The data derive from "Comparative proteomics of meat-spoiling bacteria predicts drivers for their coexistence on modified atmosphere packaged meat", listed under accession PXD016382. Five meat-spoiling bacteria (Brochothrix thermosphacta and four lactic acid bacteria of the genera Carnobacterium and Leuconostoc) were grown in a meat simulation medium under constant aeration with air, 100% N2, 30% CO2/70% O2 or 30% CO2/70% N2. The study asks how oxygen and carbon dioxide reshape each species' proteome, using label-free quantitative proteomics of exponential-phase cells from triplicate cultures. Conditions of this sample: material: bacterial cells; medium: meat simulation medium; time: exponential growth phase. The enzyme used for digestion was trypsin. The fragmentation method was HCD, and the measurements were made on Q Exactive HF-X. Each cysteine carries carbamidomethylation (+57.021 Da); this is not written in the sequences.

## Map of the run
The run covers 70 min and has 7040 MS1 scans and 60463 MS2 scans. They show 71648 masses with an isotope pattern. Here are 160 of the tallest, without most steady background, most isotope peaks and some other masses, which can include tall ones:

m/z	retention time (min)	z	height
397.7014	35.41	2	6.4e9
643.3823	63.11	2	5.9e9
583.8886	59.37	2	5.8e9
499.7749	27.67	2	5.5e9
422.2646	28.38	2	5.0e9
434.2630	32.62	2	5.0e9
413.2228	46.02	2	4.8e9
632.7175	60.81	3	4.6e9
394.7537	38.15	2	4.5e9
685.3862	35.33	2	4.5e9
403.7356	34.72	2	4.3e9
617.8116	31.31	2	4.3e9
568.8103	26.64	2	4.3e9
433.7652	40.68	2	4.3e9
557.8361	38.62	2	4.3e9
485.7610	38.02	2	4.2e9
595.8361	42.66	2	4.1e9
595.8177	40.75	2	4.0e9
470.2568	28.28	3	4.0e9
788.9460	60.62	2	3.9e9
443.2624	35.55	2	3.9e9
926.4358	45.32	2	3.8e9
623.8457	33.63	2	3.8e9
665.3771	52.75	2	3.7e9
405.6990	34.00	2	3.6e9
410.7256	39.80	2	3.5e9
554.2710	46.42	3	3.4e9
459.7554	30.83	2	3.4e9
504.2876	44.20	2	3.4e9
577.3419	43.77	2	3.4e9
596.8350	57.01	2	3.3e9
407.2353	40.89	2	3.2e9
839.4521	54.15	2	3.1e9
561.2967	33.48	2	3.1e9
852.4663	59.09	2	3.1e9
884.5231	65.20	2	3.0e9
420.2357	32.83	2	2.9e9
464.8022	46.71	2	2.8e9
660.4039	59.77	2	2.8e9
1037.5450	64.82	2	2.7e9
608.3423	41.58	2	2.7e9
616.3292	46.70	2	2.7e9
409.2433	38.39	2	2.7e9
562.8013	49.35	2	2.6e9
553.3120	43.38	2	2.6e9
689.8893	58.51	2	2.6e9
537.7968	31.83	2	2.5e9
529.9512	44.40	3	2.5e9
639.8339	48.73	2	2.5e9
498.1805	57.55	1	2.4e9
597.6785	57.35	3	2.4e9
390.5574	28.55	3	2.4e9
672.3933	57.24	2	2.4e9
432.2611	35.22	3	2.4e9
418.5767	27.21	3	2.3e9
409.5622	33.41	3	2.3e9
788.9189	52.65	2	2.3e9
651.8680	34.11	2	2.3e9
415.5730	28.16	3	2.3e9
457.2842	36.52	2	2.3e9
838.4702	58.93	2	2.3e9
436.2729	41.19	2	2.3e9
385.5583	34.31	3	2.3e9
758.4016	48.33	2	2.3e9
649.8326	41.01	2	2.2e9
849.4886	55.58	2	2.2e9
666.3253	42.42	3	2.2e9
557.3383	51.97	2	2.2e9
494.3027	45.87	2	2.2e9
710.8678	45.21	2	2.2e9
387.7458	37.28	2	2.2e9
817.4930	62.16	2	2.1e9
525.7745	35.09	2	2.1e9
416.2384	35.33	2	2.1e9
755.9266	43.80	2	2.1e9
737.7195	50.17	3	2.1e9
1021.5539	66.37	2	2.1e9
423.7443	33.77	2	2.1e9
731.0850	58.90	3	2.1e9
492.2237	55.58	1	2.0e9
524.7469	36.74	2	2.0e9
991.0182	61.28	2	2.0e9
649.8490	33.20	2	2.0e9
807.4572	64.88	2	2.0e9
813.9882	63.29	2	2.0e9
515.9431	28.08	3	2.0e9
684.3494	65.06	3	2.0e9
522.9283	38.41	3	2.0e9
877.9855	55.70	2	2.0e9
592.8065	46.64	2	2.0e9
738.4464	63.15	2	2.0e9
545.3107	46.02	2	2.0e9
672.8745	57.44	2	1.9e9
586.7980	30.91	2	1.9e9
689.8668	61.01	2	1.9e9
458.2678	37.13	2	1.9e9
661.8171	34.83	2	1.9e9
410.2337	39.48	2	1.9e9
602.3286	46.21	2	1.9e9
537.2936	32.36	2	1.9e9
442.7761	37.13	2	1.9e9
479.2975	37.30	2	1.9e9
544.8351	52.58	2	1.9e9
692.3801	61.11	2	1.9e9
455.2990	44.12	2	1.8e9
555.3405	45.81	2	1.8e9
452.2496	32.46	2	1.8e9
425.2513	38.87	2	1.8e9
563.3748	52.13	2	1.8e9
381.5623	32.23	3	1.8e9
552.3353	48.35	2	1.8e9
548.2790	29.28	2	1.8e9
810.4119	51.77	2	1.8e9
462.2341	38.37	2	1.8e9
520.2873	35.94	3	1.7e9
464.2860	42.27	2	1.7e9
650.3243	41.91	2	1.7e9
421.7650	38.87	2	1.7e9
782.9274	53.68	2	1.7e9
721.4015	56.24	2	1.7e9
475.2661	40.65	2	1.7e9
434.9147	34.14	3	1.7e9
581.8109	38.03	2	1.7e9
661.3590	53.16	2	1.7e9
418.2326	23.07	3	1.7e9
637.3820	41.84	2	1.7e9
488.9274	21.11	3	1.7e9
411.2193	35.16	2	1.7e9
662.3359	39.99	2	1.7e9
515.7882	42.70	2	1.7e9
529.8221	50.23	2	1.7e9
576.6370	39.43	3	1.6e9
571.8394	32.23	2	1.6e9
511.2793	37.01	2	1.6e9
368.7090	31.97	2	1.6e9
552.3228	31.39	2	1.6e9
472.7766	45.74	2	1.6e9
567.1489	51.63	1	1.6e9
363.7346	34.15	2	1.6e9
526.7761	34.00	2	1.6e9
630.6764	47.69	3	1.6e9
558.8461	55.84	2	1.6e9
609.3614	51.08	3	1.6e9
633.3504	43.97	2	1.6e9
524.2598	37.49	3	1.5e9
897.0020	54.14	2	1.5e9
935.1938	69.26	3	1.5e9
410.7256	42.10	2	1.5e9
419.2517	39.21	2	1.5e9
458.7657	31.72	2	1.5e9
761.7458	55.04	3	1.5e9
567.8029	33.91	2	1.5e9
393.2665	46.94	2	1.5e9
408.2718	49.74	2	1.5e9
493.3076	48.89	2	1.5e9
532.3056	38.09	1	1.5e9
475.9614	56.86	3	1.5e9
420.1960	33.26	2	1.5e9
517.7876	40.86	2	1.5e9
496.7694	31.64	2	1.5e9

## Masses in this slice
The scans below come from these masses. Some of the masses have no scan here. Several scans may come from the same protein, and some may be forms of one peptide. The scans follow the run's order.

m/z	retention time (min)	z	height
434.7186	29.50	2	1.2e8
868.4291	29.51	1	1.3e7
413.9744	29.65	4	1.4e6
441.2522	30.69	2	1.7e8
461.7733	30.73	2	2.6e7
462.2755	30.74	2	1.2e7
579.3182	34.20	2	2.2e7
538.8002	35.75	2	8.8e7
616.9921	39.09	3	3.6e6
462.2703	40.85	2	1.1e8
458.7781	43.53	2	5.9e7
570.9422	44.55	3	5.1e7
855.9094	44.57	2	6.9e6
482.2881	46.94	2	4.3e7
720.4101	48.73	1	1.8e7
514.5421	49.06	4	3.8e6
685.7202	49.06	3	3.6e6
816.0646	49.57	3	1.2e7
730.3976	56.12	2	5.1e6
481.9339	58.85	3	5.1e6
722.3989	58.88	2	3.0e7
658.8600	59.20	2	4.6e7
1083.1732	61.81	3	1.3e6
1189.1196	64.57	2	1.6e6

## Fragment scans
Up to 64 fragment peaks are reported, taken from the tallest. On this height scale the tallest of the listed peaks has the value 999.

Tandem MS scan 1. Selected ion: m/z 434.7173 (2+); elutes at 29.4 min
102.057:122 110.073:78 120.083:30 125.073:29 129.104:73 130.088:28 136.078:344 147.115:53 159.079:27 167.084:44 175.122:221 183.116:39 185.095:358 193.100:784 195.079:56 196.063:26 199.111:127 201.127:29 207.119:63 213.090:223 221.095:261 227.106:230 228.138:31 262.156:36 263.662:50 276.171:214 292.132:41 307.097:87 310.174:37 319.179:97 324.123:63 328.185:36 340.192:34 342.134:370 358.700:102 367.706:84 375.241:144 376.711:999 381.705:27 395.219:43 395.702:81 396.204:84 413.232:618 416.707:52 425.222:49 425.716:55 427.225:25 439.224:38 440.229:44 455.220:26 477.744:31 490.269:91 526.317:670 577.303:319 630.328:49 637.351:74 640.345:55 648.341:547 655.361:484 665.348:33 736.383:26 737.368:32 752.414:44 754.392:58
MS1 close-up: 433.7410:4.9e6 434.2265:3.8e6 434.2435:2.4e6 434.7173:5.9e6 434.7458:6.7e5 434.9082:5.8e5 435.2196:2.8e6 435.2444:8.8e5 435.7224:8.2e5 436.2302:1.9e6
Suggested sequence: GYASDISR (prob. 99%)
Fragment annotation:
102.057 122 ?
110.073 78 ?
120.083 30 ?
125.073 29 ?
129.104 73 ?
130.088 28 ?
136.078 344 Imm-Y
147.115 53 ?
159.079 27 ?
167.084 44 ?
175.122 221 y1
183.116 39 ?
185.095 358 ?
193.100 784 a2
195.079 56 ?
196.063 26 ?
199.111 127 ?
201.127 29 ?
207.119 63 ?
213.090 223 ?
221.095 261 b2
227.106 230 ?
228.138 31 ?
262.156 36 y2
263.662 50 ?
276.171 214 ?
292.132 41 b3
307.097 87 ?
310.174 37 ?
319.179 97 ?
324.123 63 ?
328.185 36 ?
340.192 34 ?
342.134 370 ?
358.700 102 ?
367.706 84 ?
375.241 144 y3
376.711 999 ?
381.705 27 ?
395.219 43 ?
395.702 81 ?
396.204 84 ?
413.232 618 ?
416.707 52 ?
425.222 49 ?
425.716 55 parent-H2O++
427.225 25 ?
439.224 38 ?
440.229 44 ?
455.220 26 ?
477.744 31 ?
490.269 91 y4
526.317 670 ?
577.303 319 y5
630.328 49 y6-H2O
637.351 74 ?
640.345 55 ?
648.341 547 y6
655.361 484 ?
665.348 33 ?
736.383 26 ?
737.368 32 ?
752.414 44 ?
754.392 58 ?

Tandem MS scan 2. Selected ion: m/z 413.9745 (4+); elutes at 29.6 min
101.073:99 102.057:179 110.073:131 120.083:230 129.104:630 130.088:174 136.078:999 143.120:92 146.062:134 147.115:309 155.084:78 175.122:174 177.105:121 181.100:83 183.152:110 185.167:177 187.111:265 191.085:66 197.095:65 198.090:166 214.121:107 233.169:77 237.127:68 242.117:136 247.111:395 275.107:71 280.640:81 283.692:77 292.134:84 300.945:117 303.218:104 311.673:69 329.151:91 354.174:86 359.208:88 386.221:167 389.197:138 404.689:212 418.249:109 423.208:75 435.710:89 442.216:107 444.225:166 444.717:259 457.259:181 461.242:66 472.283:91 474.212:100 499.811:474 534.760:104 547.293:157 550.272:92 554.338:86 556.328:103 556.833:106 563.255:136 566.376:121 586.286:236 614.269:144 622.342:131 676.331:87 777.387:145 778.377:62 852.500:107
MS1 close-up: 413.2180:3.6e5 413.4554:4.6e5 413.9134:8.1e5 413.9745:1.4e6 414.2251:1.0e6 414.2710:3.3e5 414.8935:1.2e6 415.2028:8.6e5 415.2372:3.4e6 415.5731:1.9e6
Suggested sequence: no reliable match

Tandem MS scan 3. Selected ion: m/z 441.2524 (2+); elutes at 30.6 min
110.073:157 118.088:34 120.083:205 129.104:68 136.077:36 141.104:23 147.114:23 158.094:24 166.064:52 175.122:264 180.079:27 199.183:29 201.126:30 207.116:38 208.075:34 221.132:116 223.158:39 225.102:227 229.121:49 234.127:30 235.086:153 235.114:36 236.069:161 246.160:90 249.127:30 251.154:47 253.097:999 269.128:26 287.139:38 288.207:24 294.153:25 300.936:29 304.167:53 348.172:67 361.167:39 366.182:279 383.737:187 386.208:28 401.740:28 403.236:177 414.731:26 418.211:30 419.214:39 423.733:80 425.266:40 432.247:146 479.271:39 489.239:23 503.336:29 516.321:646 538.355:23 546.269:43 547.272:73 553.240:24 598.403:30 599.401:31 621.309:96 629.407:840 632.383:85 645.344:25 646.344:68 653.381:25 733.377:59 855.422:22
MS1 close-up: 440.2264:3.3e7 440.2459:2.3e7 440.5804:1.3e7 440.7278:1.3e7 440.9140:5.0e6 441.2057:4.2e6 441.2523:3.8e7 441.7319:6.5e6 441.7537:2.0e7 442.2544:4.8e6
Suggested sequence: DHLIVER (prob. 99%)
Fragment annotation:
110.073 157 Imm-H
118.088 34 ?
120.083 205 ?
129.104 68 ?
136.077 36 ?
141.104 23 ?
147.114 23 ?
158.094 24 y1-NH3
166.064 52 ?
175.122 264 y1
180.079 27 ?
199.183 29 ?
201.126 30 internal VE-CO
207.116 38 ?
208.075 34 ?
221.132 116 ?
223.158 39 internal HL-CO
225.102 227 a2
229.121 49 internal VE
234.127 30 ?
235.086 153 b2-H2O
235.114 36 ?
236.069 161 ?
246.160 90 ?
249.127 30 ?
251.154 47 internal HL
253.097 999 b2
269.128 26 ?
287.139 38 y2-NH3
288.207 24 ?
294.153 25 ?
300.936 29 ?
304.167 53 y2
348.172 67 b3-H2O
361.167 39 ?
366.182 279 b3
383.737 187 y6++
386.208 28 y3-NH3
401.740 28 ?
403.236 177 y3
414.731 26 ?
418.211 30 ?
419.214 39 ?
423.733 80 ?
425.266 40 ?
432.247 146 parent-H2O++
479.271 39 b4
489.239 23 ?
503.336 29 ?
516.321 646 y4
538.355 23 ?
546.269 43 ?
547.272 73 ?
553.240 24 ?
598.403 30 ?
599.401 31 ?
621.309 96 ?
629.407 840 y5
632.383 85 ?
645.344 25 ?
646.344 68 ?
653.381 25 ?
733.377 59 ?
855.422 22 ?

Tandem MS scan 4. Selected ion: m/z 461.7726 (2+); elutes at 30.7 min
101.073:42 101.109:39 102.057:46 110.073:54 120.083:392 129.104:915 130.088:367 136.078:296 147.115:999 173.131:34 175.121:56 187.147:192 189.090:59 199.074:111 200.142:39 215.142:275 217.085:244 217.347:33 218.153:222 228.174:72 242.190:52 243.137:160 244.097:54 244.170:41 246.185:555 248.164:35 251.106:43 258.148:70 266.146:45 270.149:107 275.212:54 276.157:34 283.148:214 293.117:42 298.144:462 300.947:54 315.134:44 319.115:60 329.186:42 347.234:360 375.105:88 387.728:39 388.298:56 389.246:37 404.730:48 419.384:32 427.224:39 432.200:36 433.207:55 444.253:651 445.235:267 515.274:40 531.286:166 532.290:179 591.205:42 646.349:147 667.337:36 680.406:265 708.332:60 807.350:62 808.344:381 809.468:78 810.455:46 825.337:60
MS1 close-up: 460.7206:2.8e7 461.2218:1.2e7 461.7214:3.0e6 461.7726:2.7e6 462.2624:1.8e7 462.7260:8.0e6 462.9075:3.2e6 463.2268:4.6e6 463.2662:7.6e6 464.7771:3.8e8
Suggested sequence: not identified

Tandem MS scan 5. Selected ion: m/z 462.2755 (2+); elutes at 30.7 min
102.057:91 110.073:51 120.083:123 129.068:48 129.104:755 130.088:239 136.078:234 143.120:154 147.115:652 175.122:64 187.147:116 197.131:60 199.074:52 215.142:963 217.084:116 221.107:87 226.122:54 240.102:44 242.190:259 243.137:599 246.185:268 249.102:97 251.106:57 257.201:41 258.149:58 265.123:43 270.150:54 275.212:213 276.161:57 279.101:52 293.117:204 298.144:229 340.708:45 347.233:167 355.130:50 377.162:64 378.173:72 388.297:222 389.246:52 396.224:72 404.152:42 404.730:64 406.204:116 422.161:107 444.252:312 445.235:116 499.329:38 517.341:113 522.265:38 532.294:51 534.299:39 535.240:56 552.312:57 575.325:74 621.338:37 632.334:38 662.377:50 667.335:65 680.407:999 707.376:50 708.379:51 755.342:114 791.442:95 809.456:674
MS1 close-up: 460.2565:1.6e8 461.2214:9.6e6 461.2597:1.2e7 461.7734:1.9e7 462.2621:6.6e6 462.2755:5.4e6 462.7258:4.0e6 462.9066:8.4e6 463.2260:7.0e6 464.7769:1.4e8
Suggested sequence: IEYELKK isolated at M+1 (prob. 99%)
Fragment annotation:
102.057 91 Imm-E
110.073 51 ?
120.083 123 ?
129.068 48 ?
129.104 755 y1-H2O
130.088 239 y1-NH3
136.078 234 Imm-Y
143.120 154 ?
147.115 652 y1
175.122 64 ?
187.147 116 ?
197.131 60 ?
199.074 52 ?
215.142 963 a2
217.084 116 ?
221.107 87 ?
226.122 54 ?
240.102 44 ?
242.190 259 internal LK
243.137 599 b2
246.185 268 ?
249.102 97 ?
251.106 57 ?
257.201 41 y2-H2O
258.149 58 ?
265.123 43 internal EY-CO
270.150 54 ?
275.212 213 y2
276.161 57 ?
279.101 52 ?
293.117 204 internal EY
298.144 229 ?
340.708 45 y5++
347.233 167 ?
355.130 50 ?
377.162 64 ?
378.173 72 ?
388.297 222 y3
389.246 52 ?
396.224 72 y6-H2O++
404.152 42 internal EYE-H2O
404.730 64 ?
406.204 116 b3
422.161 107 internal EYE
444.252 312 ?
445.235 116 ?
499.329 38 y4-H2O
517.341 113 y4
522.265 38 ?
532.294 51 ?
534.299 39 internal YELK
535.240 56 ?
552.312 57 ?
575.325 74 ?
621.338 37 ?
632.334 38 ?
662.377 50 ?
667.335 65 ?
680.407 999 y5
707.376 50 ?
708.379 51 ?
755.342 114 ?
791.442 95 y6-H2O
809.456 674 y6

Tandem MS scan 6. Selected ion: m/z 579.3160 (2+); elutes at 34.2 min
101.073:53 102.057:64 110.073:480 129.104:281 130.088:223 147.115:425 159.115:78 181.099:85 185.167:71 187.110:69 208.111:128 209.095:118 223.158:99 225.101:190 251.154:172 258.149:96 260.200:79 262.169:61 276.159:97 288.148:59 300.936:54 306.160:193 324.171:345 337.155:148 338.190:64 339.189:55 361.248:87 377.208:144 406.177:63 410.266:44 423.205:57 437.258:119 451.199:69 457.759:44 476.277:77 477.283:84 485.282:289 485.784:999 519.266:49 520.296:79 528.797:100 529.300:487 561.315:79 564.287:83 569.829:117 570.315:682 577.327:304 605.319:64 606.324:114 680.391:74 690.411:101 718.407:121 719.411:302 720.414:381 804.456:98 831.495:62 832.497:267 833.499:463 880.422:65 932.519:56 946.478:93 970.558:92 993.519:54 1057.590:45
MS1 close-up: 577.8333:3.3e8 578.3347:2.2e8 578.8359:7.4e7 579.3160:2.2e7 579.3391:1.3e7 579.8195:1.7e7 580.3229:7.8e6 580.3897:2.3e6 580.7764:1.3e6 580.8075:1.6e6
Suggested sequence: QPQNISETLK (prob. 90%)
Fragment annotation:
101.073 53 a1
102.057 64 Imm-E
110.073 480 ?
129.104 281 y1-H2O
130.088 223 y1-NH3
147.115 425 y1
159.115 78 ?
181.099 85 ?
185.167 71 ?
187.110 69 ?
208.111 128 b2-H2O
209.095 118 b2-NH3
223.158 99 ?
225.101 190 ?
251.154 172 ?
258.149 96 ?
260.200 79 y2
262.169 61 ?
276.159 97 ?
288.148 59 ?
300.936 54 ?
306.160 193 ?
324.171 345 ?
337.155 148 b3-NH3
338.190 64 ?
339.189 55 ?
361.248 87 y3
377.208 144 ?
406.177 63 ?
410.266 44 ?
423.205 57 ?
437.258 119 ?
451.199 69 b4-NH3
457.759 44 y8-H2O++
476.277 77 ?
477.283 84 ?
485.282 289 ?
485.784 999 ?
519.266 49 ?
520.296 79 ?
528.797 100 ?
529.300 487 ?
561.315 79 ?
564.287 83 b5-NH3
569.829 117 ?
570.315 682 parent-H2O++
577.327 304 y5
605.319 64 ?
606.324 114 ?
680.391 74 ?
690.411 101 y6
718.407 121 ?
719.411 302 ?
720.414 381 ?
804.456 98 y7
831.495 62 ?
832.497 267 ?
833.499 463 ?
880.422 65 b8-H2O
932.519 56 y8
946.478 93 ?
970.558 92 ?
993.519 54 b9-H2O
1057.590 45 ?
Further peaks fit a co-eluting peptide: VSHLIEVTEK, charge 2, m/z 577.83; its peaks: b2 187.110, y2 276.159, b3 324.171, y3 377.208, b4 437.258, y4 476.277, y5 605.319, y6 718.407, y7 831.495

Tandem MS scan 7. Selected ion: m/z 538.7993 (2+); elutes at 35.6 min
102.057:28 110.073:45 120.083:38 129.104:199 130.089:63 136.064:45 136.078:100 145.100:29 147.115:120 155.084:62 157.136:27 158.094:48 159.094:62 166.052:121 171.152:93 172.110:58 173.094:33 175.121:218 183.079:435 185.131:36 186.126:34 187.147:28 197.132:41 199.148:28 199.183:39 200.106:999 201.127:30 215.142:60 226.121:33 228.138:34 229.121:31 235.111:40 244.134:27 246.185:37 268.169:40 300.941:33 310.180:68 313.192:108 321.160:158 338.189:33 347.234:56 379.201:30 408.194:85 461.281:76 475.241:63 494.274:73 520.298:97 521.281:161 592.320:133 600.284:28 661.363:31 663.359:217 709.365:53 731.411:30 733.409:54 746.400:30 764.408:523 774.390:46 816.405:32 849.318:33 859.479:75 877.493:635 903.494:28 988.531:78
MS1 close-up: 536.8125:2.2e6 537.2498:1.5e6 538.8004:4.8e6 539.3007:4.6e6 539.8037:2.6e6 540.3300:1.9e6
Suggested sequence: AQLTAMNTVK (prob. 99%)
Fragment annotation:
102.057 28 ?
110.073 45 ?
120.083 38 ?
129.104 199 y1-H2O
130.089 63 y1-NH3
136.064 45 ?
136.078 100 ?
145.100 29 internal TA-CO
147.115 120 y1
155.084 62 internal TA-H2O
157.136 27 ?
158.094 48 ?
159.094 62 ?
166.052 121 ?
171.152 93 ?
172.110 58 a2
173.094 33 internal TA
175.121 218 ?
183.079 435 b2-NH3
185.131 36 ?
186.126 34 ?
187.147 28 internal LT-CO
197.132 41 internal LT-H2O
199.148 28 ?
199.183 39 ?
200.106 999 b2
201.127 30 internal TV
215.142 60 internal LT
226.121 33 ?
228.138 34 ?
229.121 31 ?
235.111 40 ?
244.134 27 ?
246.185 37 y2
268.169 40 ?
300.941 33 ?
310.180 68 ?
313.192 108 b3
321.160 158 ?
338.189 33 ?
347.234 56 y3
379.201 30 ?
408.194 85 ?
461.281 76 y4
475.241 63 ?
494.274 73 y9-H2O++
520.298 97 ?
521.281 161 ?
592.320 133 y5
600.284 28 ?
661.363 31 ?
663.359 217 y6
709.365 53 ?
731.411 30 ?
733.409 54 ?
746.400 30 y7-H2O
764.408 523 y7
774.390 46 ?
816.405 32 ?
849.318 33 ?
859.479 75 y8-H2O
877.493 635 y8
903.494 28 ?
988.531 78 y9-NH3

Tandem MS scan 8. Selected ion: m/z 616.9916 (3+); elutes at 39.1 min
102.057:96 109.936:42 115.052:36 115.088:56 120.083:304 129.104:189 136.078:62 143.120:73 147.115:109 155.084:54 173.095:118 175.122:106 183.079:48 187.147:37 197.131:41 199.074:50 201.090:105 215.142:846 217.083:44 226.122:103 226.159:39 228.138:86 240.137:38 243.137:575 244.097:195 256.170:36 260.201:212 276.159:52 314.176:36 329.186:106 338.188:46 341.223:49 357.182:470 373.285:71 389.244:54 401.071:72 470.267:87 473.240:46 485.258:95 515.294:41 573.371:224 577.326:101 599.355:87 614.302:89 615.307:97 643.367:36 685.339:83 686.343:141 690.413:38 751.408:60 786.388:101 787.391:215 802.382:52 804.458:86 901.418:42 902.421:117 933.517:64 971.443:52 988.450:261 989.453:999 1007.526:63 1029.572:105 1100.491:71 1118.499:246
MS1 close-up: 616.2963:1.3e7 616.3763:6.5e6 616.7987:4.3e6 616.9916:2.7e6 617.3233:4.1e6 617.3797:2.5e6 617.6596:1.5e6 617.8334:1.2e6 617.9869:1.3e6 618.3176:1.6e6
Against scan 6, the neutral mass is about 691.34 Da heavier. Shared peaks include scan 6's y1, y2, y5, y6 and y7.
Suggested sequence: EAFSEKQPQNISETLK (prob. 98%)
Fragment annotation:
102.057 96 a1
109.936 42 ?
115.052 36 ?
115.088 56 ?
120.083 304 Imm-F
129.104 189 y1-H2O
136.078 62 ?
143.120 73 ?
147.115 109 y1
155.084 54 ?
173.095 118 a2
175.122 106 ?
183.079 48 b2-H2O
187.147 37 ?
197.131 41 ?
199.074 50 ?
201.090 105 b2
215.142 846 ?
217.083 44 ?
226.122 103 ?
226.159 39 ?
228.138 86 ?
240.137 38 ?
243.137 575 ?
244.097 195 ?
256.170 36 ?
260.201 212 y2
276.159 52 ?
314.176 36 ?
329.186 106 ?
338.188 46 ?
341.223 49 ?
357.182 470 ?
373.285 71 ?
389.244 54 ?
401.071 72 ?
470.267 87 ?
473.240 46 ?
485.258 95 ?
515.294 41 y9++
573.371 224 ?
577.326 101 y5
599.355 87 ?
614.302 89 ?
615.307 97 ?
643.367 36 y11++
685.339 83 ?
686.343 141 ?
690.413 38 y6
751.408 60 y13++
786.388 101 b14-H2O++
787.391 215 ?
802.382 52 b7-H2O
804.458 86 y7
901.418 42 ?
902.421 117 ?
933.517 64 ?
971.443 52 ?
988.450 261 ?
989.453 999 ?
1007.526 63 ?
1029.572 105 y9
1100.491 71 ?
1118.499 246 ?
Further peaks fit a co-eluting peptide: IESDTAEFYR, charge 2, m/z 615.79; its peaks: y1 175.122, b2 243.137, y2 338.188, y3 485.258, y4 614.302, y5 685.339, y7 901.418, y8 988.450

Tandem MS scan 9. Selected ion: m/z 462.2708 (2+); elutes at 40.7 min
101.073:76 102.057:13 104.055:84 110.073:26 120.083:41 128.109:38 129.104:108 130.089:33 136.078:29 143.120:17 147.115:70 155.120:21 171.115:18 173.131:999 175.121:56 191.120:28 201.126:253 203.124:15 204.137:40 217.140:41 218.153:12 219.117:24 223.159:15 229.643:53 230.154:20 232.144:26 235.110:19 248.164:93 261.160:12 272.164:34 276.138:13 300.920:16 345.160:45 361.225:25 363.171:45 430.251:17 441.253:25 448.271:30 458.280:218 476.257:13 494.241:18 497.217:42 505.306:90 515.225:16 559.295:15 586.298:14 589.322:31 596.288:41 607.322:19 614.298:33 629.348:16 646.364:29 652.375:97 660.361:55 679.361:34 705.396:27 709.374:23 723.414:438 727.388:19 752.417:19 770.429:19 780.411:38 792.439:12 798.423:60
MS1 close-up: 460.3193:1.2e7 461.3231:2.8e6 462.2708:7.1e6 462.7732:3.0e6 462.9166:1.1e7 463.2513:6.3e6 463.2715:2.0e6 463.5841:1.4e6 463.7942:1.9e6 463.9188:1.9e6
Suggested sequence: TVAFGSITK (prob. 99%)
Fragment annotation:
101.073 76 ?
102.057 13 ?
104.055 84 ?
110.073 26 ?
120.083 41 Imm-F
128.109 38 ?
129.104 108 y1-H2O
130.089 33 y1-NH3
136.078 29 ?
143.120 17 internal VA-CO
147.115 70 y1
155.120 21 ?
171.115 18 internal VA
173.131 999 a2
175.121 56 ?
191.120 28 internal AF-CO
201.126 253 b2
203.124 15 ?
204.137 40 ?
217.140 41 ?
218.153 12 ?
219.117 24 internal AF
223.159 15 ?
229.643 53 ?
230.154 20 y2-H2O
232.144 26 ?
235.110 19 ?
248.164 93 y2
261.160 12 ?
272.164 34 b3
276.138 13 internal AFG
300.920 16 ?
345.160 45 ?
361.225 25 ?
363.171 45 internal AFGS
430.251 17 ?
441.253 25 ?
448.271 30 ?
458.280 218 ?
476.257 13 b5
494.241 18 ?
497.217 42 ?
505.306 90 y5
515.225 16 ?
559.295 15 ?
586.298 14 ?
589.322 31 ?
596.288 41 ?
607.322 19 ?
614.298 33 ?
629.348 16 ?
646.364 29 ?
652.375 97 y6
660.361 55 ?
679.361 34 ?
705.396 27 ?
709.374 23 ?
723.414 438 y7
727.388 19 ?
752.417 19 ?
770.429 19 ?
780.411 38 ?
792.439 12 ?
798.423 60 ?
Further peaks fit a co-eluting peptide: ENDRVIAMPSVR, charge 3, m/z 462.91; its peaks: y1 175.121, y3 361.225, y4 458.280, b4 515.225, y5 589.322, b5 614.298, y6 660.361, b6 727.388, b7 798.423

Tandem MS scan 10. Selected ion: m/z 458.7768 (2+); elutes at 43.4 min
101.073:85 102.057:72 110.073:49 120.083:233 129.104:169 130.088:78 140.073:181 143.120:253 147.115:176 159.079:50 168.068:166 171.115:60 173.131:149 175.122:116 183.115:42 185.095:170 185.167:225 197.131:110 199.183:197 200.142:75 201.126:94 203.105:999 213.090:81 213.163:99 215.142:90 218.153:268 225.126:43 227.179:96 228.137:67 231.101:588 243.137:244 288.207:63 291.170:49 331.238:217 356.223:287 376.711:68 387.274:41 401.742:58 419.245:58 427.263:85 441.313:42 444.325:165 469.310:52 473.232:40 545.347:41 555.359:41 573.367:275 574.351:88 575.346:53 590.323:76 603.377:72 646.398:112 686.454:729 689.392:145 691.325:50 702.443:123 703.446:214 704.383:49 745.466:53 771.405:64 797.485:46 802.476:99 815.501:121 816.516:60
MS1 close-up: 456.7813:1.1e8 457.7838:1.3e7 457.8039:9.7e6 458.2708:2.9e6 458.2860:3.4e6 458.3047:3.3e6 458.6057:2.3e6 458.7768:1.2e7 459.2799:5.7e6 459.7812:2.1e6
Suggested sequence: TELEIIAK (prob. 99%)
Fragment annotation:
101.073 85 ?
102.057 72 Imm-E
110.073 49 ?
120.083 233 ?
129.104 169 y1-H2O
130.088 78 y1-NH3
140.073 181 ?
143.120 253 ?
147.115 176 y1
159.079 50 ?
168.068 166 ?
171.115 60 ?
173.131 149 ?
175.122 116 ?
183.115 42 ?
185.095 170 ?
185.167 225 ?
197.131 110 ?
199.183 197 internal II-CO
200.142 75 y2-H2O
201.126 94 y2-NH3
203.105 999 a2
213.090 81 b2-H2O
213.163 99 ?
215.142 90 internal EL-CO
218.153 268 y2
225.126 43 internal EL-H2O
227.179 96 internal II
228.137 67 ?
231.101 588 b2
243.137 244 internal EL
288.207 63 ?
291.170 49 ?
331.238 217 y3
356.223 287 internal LEI
376.711 68 ?
387.274 41 ?
401.742 58 ?
419.245 58 ?
427.263 85 internal EIIA
441.313 42 ?
444.325 165 y4
469.310 52 internal LEII
473.232 40 b4
545.347 41 ?
555.359 41 y5-H2O
573.367 275 y5
574.351 88 ?
575.346 53 ?
590.323 76 ?
603.377 72 ?
646.398 112 ?
686.454 729 y6
689.392 145 ?
691.325 50 ?
702.443 123 ?
703.446 214 ?
704.383 49 ?
745.466 53 ?
771.405 64 ?
797.485 46 y7-H2O
802.476 99 ?
815.501 121 y7
816.516 60 ?

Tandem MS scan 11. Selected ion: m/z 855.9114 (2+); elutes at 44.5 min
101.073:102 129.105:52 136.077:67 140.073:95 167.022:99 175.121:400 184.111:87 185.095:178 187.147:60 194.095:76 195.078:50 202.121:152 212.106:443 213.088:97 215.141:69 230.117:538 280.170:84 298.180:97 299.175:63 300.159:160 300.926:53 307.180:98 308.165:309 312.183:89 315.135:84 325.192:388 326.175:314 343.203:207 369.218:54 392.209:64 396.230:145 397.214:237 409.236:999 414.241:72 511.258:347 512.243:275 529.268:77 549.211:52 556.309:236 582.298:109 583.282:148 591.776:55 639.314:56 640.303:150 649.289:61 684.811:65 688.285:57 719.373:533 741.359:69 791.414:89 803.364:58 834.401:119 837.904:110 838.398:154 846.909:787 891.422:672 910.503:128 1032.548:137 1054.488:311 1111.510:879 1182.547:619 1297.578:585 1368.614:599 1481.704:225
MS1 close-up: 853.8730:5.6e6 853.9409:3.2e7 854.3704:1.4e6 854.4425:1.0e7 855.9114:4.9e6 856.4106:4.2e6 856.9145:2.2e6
Suggested sequence: QTIADAGYGDYFPHR (prob. 99%)
Fragment annotation:
101.073 102 a1
129.105 52 ?
136.077 67 Imm-Y
140.073 95 ?
167.022 99 ?
175.121 400 y1
184.111 87 ?
185.095 178 ?
187.147 60 internal TI-CO
194.095 76 ?
195.078 50 ?
202.121 152 a2
212.106 443 b2-H2O
213.088 97 b2-NH3
215.141 69 internal TI
230.117 538 b2
280.170 84 ?
298.180 97 ?
299.175 63 ?
300.159 160 internal IAD
300.926 53 ?
307.180 98 ?
308.165 309 ?
312.183 89 y2
315.135 84 internal ADAG
325.192 388 b3-H2O
326.175 314 b3-NH3
343.203 207 b3
369.218 54 ?
392.209 64 y3-NH3
396.230 145 b4-H2O
397.214 237 b4-NH3
409.236 999 y3
414.241 72 b4
511.258 347 b5-H2O
512.243 275 b5-NH3
529.268 77 b5
549.211 52 ?
556.309 236 y4
582.298 109 b6-H2O
583.282 148 b6-NH3
591.776 55 y10++
639.314 56 b7-H2O
640.303 150 b7-NH3
649.289 61 y11++
684.811 65 y12++
688.285 57 ?
719.373 533 y5
741.359 69 y13++
791.414 89 ?
803.364 58 b8-NH3
834.401 119 y6
837.904 110 ?
838.398 154 ?
846.909 787 parent-H2O++
891.422 672 y7
910.503 128 ?
1032.548 137 ?
1054.488 311 y8
1111.510 879 y9
1182.547 619 y10
1297.578 585 y11
1368.614 599 y12
1481.704 225 y13

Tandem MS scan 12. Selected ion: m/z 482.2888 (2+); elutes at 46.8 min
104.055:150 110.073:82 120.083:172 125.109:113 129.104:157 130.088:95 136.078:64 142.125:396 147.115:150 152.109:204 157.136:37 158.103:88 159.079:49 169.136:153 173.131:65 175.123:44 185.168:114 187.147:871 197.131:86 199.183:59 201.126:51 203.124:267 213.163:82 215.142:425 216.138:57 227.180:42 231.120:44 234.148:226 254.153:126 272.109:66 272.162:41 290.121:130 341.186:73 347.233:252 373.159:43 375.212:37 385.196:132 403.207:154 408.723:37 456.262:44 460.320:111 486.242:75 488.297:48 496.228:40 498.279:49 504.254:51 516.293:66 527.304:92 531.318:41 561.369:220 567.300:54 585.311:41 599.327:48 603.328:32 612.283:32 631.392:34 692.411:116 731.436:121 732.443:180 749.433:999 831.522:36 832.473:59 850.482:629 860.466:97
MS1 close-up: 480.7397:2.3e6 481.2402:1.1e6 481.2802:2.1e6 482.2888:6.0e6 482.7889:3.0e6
Suggested sequence: LTGMTLLSK (prob. 99%)
Fragment annotation:
104.055 150 Imm-M
110.073 82 ?
120.083 172 ?
125.109 113 ?
129.104 157 y1-H2O
130.088 95 y1-NH3
136.078 64 ?
142.125 396 ?
147.115 150 y1
152.109 204 ?
157.136 37 ?
158.103 88 ?
159.079 49 internal TG
169.136 153 ?
173.131 65 internal LS-CO
175.123 44 ?
185.168 114 ?
187.147 871 a2
197.131 86 b2-H2O
199.183 59 internal LL-CO
201.126 51 internal LS
203.124 267 ?
213.163 82 ?
215.142 425 b2
216.138 57 y2-H2O
227.180 42 internal LL
231.120 44 ?
234.148 226 y2
254.153 126 b3-H2O
272.109 66 internal TGM-H2O
272.162 41 b3
290.121 130 internal TGM
341.186 73 ?
347.233 252 y3
373.159 43 ?
375.212 37 a4
385.196 132 b4-H2O
403.207 154 b4
408.723 37 ?
456.262 44 ?
460.320 111 y4
486.242 75 b5-H2O
488.297 48 ?
496.228 40 ?
498.279 49 ?
504.254 51 b5
516.293 66 ?
527.304 92 ?
531.318 41 ?
561.369 220 y5
567.300 54 ?
585.311 41 ?
599.327 48 b6-H2O
603.328 32 ?
612.283 32 ?
631.392 34 ?
692.411 116 y6
731.436 121 ?
732.443 180 ?
749.433 999 y7
831.522 36 ?
832.473 59 y8-H2O
850.482 629 y8
860.466 97 ?

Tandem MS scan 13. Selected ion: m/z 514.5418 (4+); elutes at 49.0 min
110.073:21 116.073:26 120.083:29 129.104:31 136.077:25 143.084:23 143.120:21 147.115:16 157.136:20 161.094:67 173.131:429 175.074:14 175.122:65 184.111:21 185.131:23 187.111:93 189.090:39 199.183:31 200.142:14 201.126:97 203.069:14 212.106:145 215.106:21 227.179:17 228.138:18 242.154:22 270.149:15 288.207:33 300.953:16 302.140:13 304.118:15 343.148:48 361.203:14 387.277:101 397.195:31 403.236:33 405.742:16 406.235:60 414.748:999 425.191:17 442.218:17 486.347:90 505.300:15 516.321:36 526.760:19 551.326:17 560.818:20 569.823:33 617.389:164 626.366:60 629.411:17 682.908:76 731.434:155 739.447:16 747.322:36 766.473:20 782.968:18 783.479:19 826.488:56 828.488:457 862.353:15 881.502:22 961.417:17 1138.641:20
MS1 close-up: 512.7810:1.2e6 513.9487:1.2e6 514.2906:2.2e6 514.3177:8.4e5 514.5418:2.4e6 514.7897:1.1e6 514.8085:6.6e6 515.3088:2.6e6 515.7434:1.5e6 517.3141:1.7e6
Suggested sequence: TSDVSSILIEKDHLIVER isolated at M+1 (prob. 90%)
Fragment annotation:
110.073 21 Imm-H
116.073 26 ?
120.083 29 ?
129.104 31 ?
136.077 25 ?
143.084 23 ?
143.120 21 ?
147.115 16 ?
157.136 20 ?
161.094 67 a2
173.131 429 ?
175.074 14 ?
175.122 65 y1
184.111 21 ?
185.131 23 ?
187.111 93 ?
189.090 39 b2
199.183 31 ?
200.142 14 ?
201.126 97 ?
203.069 14 ?
212.106 145 ?
215.106 21 ?
227.179 17 ?
228.138 18 ?
242.154 22 ?
270.149 15 ?
288.207 33 ?
300.953 16 ?
302.140 13 ?
304.118 15 b3
343.148 48 ?
361.203 14 ?
387.277 101 ?
397.195 31 ?
403.236 33 y3
405.742 16 ?
406.235 60 ?
414.748 999 ?
425.191 17 ?
442.218 17 ?
486.347 90 ?
505.300 15 y8++
516.321 36 y4
526.760 19 ?
551.326 17 y14+++
560.818 20 y9-H2O++
569.823 33 y9++
617.389 164 ?
626.366 60 y10++
629.411 17 y5
682.908 76 y11++
731.434 155 ?
739.447 16 y12++
747.322 36 ?
766.473 20 y6
782.968 18 y13++
783.479 19 ?
826.488 56 y14++
828.488 457 ?
862.353 15 ?
881.502 22 y7
961.417 17 ?
1138.641 20 y9

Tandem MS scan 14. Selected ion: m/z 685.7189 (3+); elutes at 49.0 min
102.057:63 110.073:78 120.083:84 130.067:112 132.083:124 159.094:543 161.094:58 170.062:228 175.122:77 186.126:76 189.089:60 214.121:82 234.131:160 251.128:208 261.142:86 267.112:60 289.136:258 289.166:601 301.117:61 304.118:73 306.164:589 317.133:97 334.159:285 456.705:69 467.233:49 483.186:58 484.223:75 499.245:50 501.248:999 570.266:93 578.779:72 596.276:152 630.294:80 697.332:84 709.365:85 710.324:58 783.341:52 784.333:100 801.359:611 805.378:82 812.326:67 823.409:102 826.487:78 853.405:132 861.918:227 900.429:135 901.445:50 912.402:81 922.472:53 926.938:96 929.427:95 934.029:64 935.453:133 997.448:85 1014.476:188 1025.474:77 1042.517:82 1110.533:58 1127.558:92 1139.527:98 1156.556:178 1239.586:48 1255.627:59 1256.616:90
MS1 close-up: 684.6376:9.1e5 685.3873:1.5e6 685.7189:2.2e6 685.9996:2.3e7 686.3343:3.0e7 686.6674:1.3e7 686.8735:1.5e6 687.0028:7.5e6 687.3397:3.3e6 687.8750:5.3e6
Suggested sequence: unassigned

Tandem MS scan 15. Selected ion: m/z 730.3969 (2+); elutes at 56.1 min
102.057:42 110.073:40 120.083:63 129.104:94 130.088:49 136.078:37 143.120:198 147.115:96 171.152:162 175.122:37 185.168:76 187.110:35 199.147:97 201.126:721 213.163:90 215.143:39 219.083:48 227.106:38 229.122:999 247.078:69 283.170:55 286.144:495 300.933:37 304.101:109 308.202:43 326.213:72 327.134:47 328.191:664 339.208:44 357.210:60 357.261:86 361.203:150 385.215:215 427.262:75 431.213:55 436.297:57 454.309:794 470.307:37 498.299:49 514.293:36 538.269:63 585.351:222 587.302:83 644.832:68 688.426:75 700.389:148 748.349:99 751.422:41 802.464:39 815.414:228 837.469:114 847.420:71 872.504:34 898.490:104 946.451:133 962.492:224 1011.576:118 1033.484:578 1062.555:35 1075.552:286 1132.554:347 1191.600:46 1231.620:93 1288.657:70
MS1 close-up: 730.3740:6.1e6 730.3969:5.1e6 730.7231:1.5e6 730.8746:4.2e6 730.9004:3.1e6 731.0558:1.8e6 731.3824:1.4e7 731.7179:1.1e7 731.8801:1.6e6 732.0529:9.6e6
Suggested sequence: GDLVLFDLGVM(+15.99)HK (prob. 99%)
Fragment annotation:
102.057 42 ?
110.073 40 Imm-H
120.083 63 Imm-F
129.104 94 y1-H2O
130.088 49 y1-NH3
136.078 37 ?
143.120 198 ?
147.115 96 y1
171.152 162 ?
175.122 37 ?
185.168 76 ?
187.110 35 ?
199.147 97 ?
201.126 721 ?
213.163 90 ?
215.143 39 ?
219.083 48 ?
227.106 38 ?
229.122 999 ?
247.078 69 ?
283.170 55 ?
286.144 495 b3
300.933 37 ?
304.101 109 ?
308.202 43 ?
326.213 72 ?
327.134 47 ?
328.191 664 ?
339.208 44 ?
357.210 60 ?
357.261 86 ?
361.203 150 ?
385.215 215 b4
427.262 75 ?
431.213 55 y3
436.297 57 ?
454.309 794 ?
470.307 37 a5
498.299 49 b5
514.293 36 ?
538.269 63 ?
585.351 222 ?
587.302 83 y5
644.832 68 ?
688.426 75 ?
700.389 148 y6
748.349 99 ?
751.422 41 y7-CH4SO
802.464 39 ?
815.414 228 y7
837.469 114 ?
847.420 71 ?
872.504 34 ?
898.490 104 y8-CH4SO
946.451 133 ?
962.492 224 y8
1011.576 118 b10-H2O
1033.484 578 ?
1062.555 35 ?
1075.552 286 ?
1132.554 347 ?
1191.600 46 ?
1231.620 93 ?
1288.657 70 ?
Further peaks fit a co-eluting peptide: DIVVSMDDMPPLK, charge 2, m/z 730.37; its peaks: b2 229.122, b3 328.191, b4 427.262, y4 454.309, b5 514.293, y5 585.351, y8 946.451, y9 1033.484, y10 1132.554, y11 1231.620

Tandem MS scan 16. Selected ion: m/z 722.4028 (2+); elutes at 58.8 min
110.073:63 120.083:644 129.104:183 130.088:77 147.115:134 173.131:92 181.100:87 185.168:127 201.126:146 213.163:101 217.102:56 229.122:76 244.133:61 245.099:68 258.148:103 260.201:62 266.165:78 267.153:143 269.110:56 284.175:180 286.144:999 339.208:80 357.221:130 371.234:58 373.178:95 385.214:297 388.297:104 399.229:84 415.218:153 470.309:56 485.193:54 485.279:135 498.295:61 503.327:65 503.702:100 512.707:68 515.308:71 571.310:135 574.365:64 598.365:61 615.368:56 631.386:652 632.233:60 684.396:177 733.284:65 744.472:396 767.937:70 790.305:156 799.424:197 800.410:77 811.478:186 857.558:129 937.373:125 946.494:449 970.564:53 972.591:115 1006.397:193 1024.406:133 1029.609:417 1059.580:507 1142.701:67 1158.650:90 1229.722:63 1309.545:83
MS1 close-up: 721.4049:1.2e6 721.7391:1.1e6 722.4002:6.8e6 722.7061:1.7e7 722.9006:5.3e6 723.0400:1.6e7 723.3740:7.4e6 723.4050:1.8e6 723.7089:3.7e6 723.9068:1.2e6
Against scan 15, the neutral mass is about 15.99 Da lighter. Shared peaks include that scan's b3, b4, b5 and y1. Shifted by that mass: that scan's y3 to 415.218, y5 to 571.310, y6 to 684.396, y7 to 799.424, y8 to 946.494.
Suggested sequence: GDLVLFDLGVMHK (prob. 90%)
Fragment annotation:
110.073 63 Imm-H
120.083 644 Imm-F
129.104 183 y1-H2O
130.088 77 y1-NH3
147.115 134 y1
173.131 92 ?
181.100 87 ?
185.168 127 internal LV-CO
201.126 146 internal DL-CO
213.163 101 internal LV
217.102 56 ?
229.122 76 internal DL
244.133 61 ?
245.099 68 ?
258.148 103 a3
260.201 62 ?
266.165 78 y2-H2O
267.153 143 ?
269.110 56 internal MH
284.175 180 y2
286.144 999 b3
339.208 80 ?
357.221 130 a4
371.234 58 ?
373.178 95 ?
385.214 297 b4
388.297 104 ?
399.229 84 ?
415.218 153 y3
470.309 56 ?
485.193 54 ?
485.279 135 ?
498.295 61 b5
503.327 65 ?
503.702 100 ?
512.707 68 ?
515.308 71 ?
571.310 135 y5
574.365 64 ?
598.365 61 ?
615.368 56 ?
631.386 652 ?
632.233 60 ?
684.396 177 y6
733.284 65 ?
744.472 396 ?
767.937 70 ?
790.305 156 ?
799.424 197 y7
800.410 77 ?
811.478 186 ?
857.558 129 ?
937.373 125 ?
946.494 449 y8
970.564 53 ?
972.591 115 ?
1006.397 193 ?
1024.406 133 ?
1029.609 417 ?
1059.580 507 y9
1142.701 67 ?
1158.650 90 y10
1229.722 63 ?
1309.545 83 ?
Further peaks fit a co-eluting peptide: M(+15.99)PEEETGFSLGDLLGADKLK, charge 3, m/z 722.71; its peaks: b2 245.099, y2 260.201, y3 388.297, y4 503.327, y5 574.365, y6 631.386, b5 632.233, b6 733.284, y7 744.472, b7 790.305, y8 857.558, b8 937.373, y9 972.591, b9 1024.406, y10 1029.609, y11 1142.701, y12 1229.722, b12 1309.545

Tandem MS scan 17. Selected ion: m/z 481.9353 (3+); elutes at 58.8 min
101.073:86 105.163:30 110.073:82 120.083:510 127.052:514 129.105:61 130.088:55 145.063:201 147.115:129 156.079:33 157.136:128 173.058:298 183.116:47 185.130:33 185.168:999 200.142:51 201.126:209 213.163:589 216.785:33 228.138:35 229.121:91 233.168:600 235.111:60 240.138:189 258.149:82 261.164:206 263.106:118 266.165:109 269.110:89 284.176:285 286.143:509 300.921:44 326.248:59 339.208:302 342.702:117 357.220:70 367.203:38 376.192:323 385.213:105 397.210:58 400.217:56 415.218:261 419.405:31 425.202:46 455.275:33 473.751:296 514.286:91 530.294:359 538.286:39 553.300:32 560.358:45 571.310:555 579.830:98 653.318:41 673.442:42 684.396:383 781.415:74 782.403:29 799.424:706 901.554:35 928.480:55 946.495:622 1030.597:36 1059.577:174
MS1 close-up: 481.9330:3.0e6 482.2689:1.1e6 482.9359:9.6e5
The same neutral mass as scan 16, at another charge and at about the same time. Shared peaks include that scan's y1, y2, y3, y5, y6, y7, y8 and y9.
Suggested sequence: GDLVLFDLGVMHK (prob. 99%)
Fragment annotation:
101.073 86 ?
105.163 30 ?
110.073 82 Imm-H
120.083 510 Imm-F
127.052 514 ?
129.105 61 y1-H2O
130.088 55 y1-NH3
145.063 201 a2
147.115 129 y1
156.079 33 ?
157.136 128 ?
173.058 298 b2
183.116 47 ?
185.130 33 ?
185.168 999 internal LV-CO
200.142 51 ?
201.126 209 internal DL-CO
213.163 589 internal LV
216.785 33 ?
228.138 35 ?
229.121 91 internal DL
233.168 600 internal LF-CO
235.111 60 internal FD-CO
240.138 189 ?
258.149 82 a3
261.164 206 internal LF
263.106 118 internal FD
266.165 109 y2-H2O
269.110 89 internal MH
284.176 285 y2
286.143 509 b3
300.921 44 ?
326.248 59 internal LVL
339.208 302 ?
342.702 117 y6++
357.220 70 a4
367.203 38 b4-H2O
376.192 323 internal LFD
385.213 105 b4
397.210 58 y3-H2O
400.217 56 y7++
415.218 261 y3
419.405 31 ?
425.202 46 internal GVMH
455.275 33 ?
473.751 296 y8++
514.286 91 y4
530.294 359 y9++
538.286 39 ?
553.300 32 ?
560.358 45 ?
571.310 555 y5
579.830 98 y10++
653.318 41 ?
673.442 42 ?
684.396 383 y6
781.415 74 y7-H2O
782.403 29 y7-NH3
799.424 706 y7
901.554 35 ?
928.480 55 y8-H2O
946.495 622 y8
1030.597 36 ?
1059.577 174 y9

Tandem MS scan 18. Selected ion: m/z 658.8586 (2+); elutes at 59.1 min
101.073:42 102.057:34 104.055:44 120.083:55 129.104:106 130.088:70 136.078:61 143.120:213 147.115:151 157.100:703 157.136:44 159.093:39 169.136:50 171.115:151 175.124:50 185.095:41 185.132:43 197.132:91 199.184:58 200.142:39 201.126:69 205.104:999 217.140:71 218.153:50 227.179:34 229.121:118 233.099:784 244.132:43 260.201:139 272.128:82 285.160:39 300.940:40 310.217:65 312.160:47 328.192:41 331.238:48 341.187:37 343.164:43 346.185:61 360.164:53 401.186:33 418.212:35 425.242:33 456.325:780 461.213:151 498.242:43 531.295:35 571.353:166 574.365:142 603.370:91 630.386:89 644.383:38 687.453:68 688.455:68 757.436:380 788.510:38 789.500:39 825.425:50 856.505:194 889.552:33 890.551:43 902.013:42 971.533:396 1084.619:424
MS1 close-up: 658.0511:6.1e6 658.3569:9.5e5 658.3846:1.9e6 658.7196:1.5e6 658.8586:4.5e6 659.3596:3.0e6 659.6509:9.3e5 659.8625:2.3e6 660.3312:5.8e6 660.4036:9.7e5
Suggested sequence: TMLDVWDPVIK (prob. 99%)
Fragment annotation:
101.073 42 ?
102.057 34 ?
104.055 44 Imm-M
120.083 55 ?
129.104 106 y1-H2O
130.088 70 y1-NH3
136.078 61 ?
143.120 213 ?
147.115 151 y1
157.100 703 ?
157.136 44 ?
159.093 39 Imm-W
169.136 50 internal PV-CO
171.115 151 ?
175.124 50 ?
185.095 41 ?
185.132 43 ?
197.132 91 internal PV
199.184 58 ?
200.142 39 ?
201.126 69 internal LD-CO
205.104 999 a2
217.140 71 ?
218.153 50 ?
227.179 34 ?
229.121 118 internal LD
233.099 784 b2
244.132 43 ?
260.201 139 y2
272.128 82 ?
285.160 39 ?
300.940 40 ?
310.217 65 internal PVI
312.160 47 internal DPV
328.192 41 internal LDV
331.238 48 ?
341.187 37 ?
343.164 43 ?
346.185 61 b3
360.164 53 internal MLD
401.186 33 internal DVW
418.212 35 ?
425.242 33 ?
456.325 780 y4
461.213 151 b4
498.242 43 internal VWDP
531.295 35 ?
571.353 166 y5
574.365 142 ?
603.370 91 ?
630.386 89 ?
644.383 38 ?
687.453 68 ?
688.455 68 ?
757.436 380 y6
788.510 38 ?
789.500 39 ?
825.425 50 ?
856.505 194 y7
889.552 33 ?
890.551 43 ?
902.013 42 ?
971.533 396 y8
1084.619 424 y9

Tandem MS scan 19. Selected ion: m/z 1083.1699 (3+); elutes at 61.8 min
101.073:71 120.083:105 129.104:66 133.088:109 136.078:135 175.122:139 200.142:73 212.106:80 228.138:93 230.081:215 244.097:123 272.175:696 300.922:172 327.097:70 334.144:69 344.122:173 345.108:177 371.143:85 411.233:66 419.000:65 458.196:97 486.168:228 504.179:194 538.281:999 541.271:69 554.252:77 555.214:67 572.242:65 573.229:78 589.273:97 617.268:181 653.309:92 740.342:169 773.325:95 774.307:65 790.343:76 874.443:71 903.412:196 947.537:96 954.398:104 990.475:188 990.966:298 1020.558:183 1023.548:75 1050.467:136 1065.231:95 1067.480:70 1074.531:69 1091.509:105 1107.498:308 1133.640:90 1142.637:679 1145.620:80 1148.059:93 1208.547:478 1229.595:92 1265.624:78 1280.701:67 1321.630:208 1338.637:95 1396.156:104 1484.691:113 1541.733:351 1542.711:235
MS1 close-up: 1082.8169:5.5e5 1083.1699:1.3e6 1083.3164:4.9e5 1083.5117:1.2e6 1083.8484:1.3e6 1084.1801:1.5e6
Suggested sequence: DNNLDFAYISN(+0.98)PNNIGYITGFYSDPHER (prob. 35%) / DNNLDFAYISNPN(+0.98)NIGYITGFYSDPHER (prob. 35%) / DNNLDFAYISNPNN(+0.98)IGYITGFYSDPHER (prob. 20%)
These differ only in where the modification sits.
Fragment annotation under the best match:
101.073 71 ?
120.083 105 Imm-F
129.104 66 ?
133.088 109 ?
136.078 135 Imm-Y
175.122 139 y1
200.142 73 internal NL-CO
212.106 80 y3-H2O++
228.138 93 internal NL
230.081 215 b2
244.097 123 ?
272.175 696 ?
300.922 172 ?
327.097 70 b3-NH3
334.144 69 internal DFA
344.122 173 b3
345.108 177 ?
371.143 85 ?
411.233 66 ?
419.000 65 ?
458.196 97 ?
486.168 228 ?
504.179 194 ?
538.281 999 y4
541.271 69 ?
554.252 77 y9++
555.214 67 b5-NH3
572.242 65 b5
573.229 78 ?
589.273 97 ?
617.268 181 ?
653.309 92 y5
740.342 169 y6
773.325 95 b7-NH3
774.307 65 ?
790.343 76 b7
874.443 71 ?
903.412 196 y7
947.537 96 ?
954.398 104 ?
990.475 188 y17++
990.966 298 ?
1020.558 183 ?
1023.548 75 ?
1050.467 136 y8
1065.231 95 ?
1067.480 70 ?
1074.531 69 ?
1091.509 105 y19++
1107.498 308 y9
1133.640 90 ?
1142.637 679 ?
1145.620 80 ?
1148.059 93 y20++
1208.547 478 y10
1229.595 92 y21++
1265.624 78 ?
1280.701 67 ?
1321.630 208 y11
1338.637 95 y23++
1396.156 104 y24++
1484.691 113 y12
1541.733 351 y13
1542.711 235 ?

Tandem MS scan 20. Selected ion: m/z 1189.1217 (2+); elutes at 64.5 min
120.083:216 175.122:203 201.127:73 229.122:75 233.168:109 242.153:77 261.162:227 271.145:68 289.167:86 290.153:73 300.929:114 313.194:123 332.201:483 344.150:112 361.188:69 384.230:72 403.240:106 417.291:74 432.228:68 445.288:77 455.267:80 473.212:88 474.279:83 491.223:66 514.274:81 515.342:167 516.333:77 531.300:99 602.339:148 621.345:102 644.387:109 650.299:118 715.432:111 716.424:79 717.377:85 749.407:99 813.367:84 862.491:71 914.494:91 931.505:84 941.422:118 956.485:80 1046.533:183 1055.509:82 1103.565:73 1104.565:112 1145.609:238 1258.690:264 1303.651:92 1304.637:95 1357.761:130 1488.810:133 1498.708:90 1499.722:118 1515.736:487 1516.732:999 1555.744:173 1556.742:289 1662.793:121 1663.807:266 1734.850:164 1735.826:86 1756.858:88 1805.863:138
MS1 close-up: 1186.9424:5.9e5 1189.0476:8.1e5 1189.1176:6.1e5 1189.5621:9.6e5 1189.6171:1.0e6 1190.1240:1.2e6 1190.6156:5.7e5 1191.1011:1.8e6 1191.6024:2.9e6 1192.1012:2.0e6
Suggested sequence: FLAIQAAFPDAEFAN(-17.03)GTDLLNR (prob. 35%) / another sequence or form (prob. 65%)
Fragment annotation:
120.083 216 Imm-F
175.122 203 y1
201.127 73 ?
229.122 75 ?
233.168 109 a2
242.153 77 ?
261.162 227 b2
271.145 68 internal QAA
289.167 86 y2
290.153 73 internal AAF
300.929 114 ?
313.194 123 internal AIQ
332.201 483 b3
344.150 112 ?
361.188 69 ?
384.230 72 internal AIQA
403.240 106 ?
417.291 74 a4
432.228 68 ?
445.288 77 b4
455.267 80 ?
473.212 88 ?
474.279 83 ?
491.223 66 ?
514.274 81 ?
515.342 167 y4
516.333 77 ?
531.300 99 ?
602.339 148 ?
621.345 102 ?
644.387 109 b6
650.299 118 ?
715.432 111 b7
716.424 79 ?
717.377 85 ?
749.407 99 ?
813.367 84 ?
862.491 71 b8
914.494 91 ?
931.505 84 ?
941.422 118 ?
956.485 80 y9
1046.533 183 ?
1055.509 82 ?
1103.565 73 y10
1104.565 112 ?
1145.609 238 b11
1258.690 264 ?
1303.651 92 y12
1304.637 95 ?
1357.761 130 ?
1488.810 133 ?
1498.708 90 y14-NH3
1499.722 118 y14-NH3 M+1
1515.736 487 y14
1516.732 999 ?
1555.744 173 ?
1556.742 289 ?
1662.793 121 y15
1663.807 266 ?
1734.850 164 ?
1735.826 86 ?
1756.858 88 ?
1805.863 138 ?

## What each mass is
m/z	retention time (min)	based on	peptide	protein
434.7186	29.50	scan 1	GYASDISR	ykvY
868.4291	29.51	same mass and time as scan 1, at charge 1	GYASDISR	ykvY
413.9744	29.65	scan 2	no label	-
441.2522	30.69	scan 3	DHLIVER	ykvY
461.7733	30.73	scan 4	no label	-
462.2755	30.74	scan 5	IEYELKK isolated at M+1	ykvY
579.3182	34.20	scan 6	QPQNISETLK	dhaL
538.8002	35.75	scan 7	AQLTAMNTVK	ykvY
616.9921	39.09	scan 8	EAFSEKQPQNISETLK	dhaL
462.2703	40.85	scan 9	TVAFGSITK	ykvY
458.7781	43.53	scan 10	TELEIIAK	ykvY
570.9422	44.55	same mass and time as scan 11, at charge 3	QTIADAGYGDYFPHR	ykvY
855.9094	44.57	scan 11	QTIADAGYGDYFPHR	ykvY
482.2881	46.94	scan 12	LTGMTLLSK	dhaL
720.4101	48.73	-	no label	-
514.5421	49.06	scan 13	TSDVSSILIEKDHLIVER isolated at M+1	ykvY
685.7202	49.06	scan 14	no label	-
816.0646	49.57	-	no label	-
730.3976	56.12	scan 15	GDLVLFDLGVM(+15.99)HK	ykvY
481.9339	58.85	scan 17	GDLVLFDLGVMHK	ykvY
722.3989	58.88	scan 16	GDLVLFDLGVMHK	ykvY
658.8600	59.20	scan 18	TMLDVWDPVIK	dhaL
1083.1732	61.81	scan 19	DNNLDFAYISN(+0.98)PNNIGYITGFYSDPHER (site uncertain)	ykvY
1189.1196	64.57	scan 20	FLAIQAAFPDAEFAN(-17.03)GTDLLNR (only a guess)	ykvY, if the peptide is right

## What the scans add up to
- Scans 1, 3, 5, 7, 9, 10, 11, 13, 15, 16, 17 and 19: 10 peptides of Aminopeptidase P family protein (ykvY, A0A1D2LE84). These scans cover residues 14-41, 95-112, 170-184, 217-246, 258-267 and 281-295 of its 365 residues. Scan 20 may belong here too.
- Scans 6, 8, 12 and 18: 4 peptides of phosphoenolpyruvate--glycerone phosphotransferase (dhaL, A0A1D2KTQ8). These scans cover residues 50-74 and 126-136 of its 198 residues.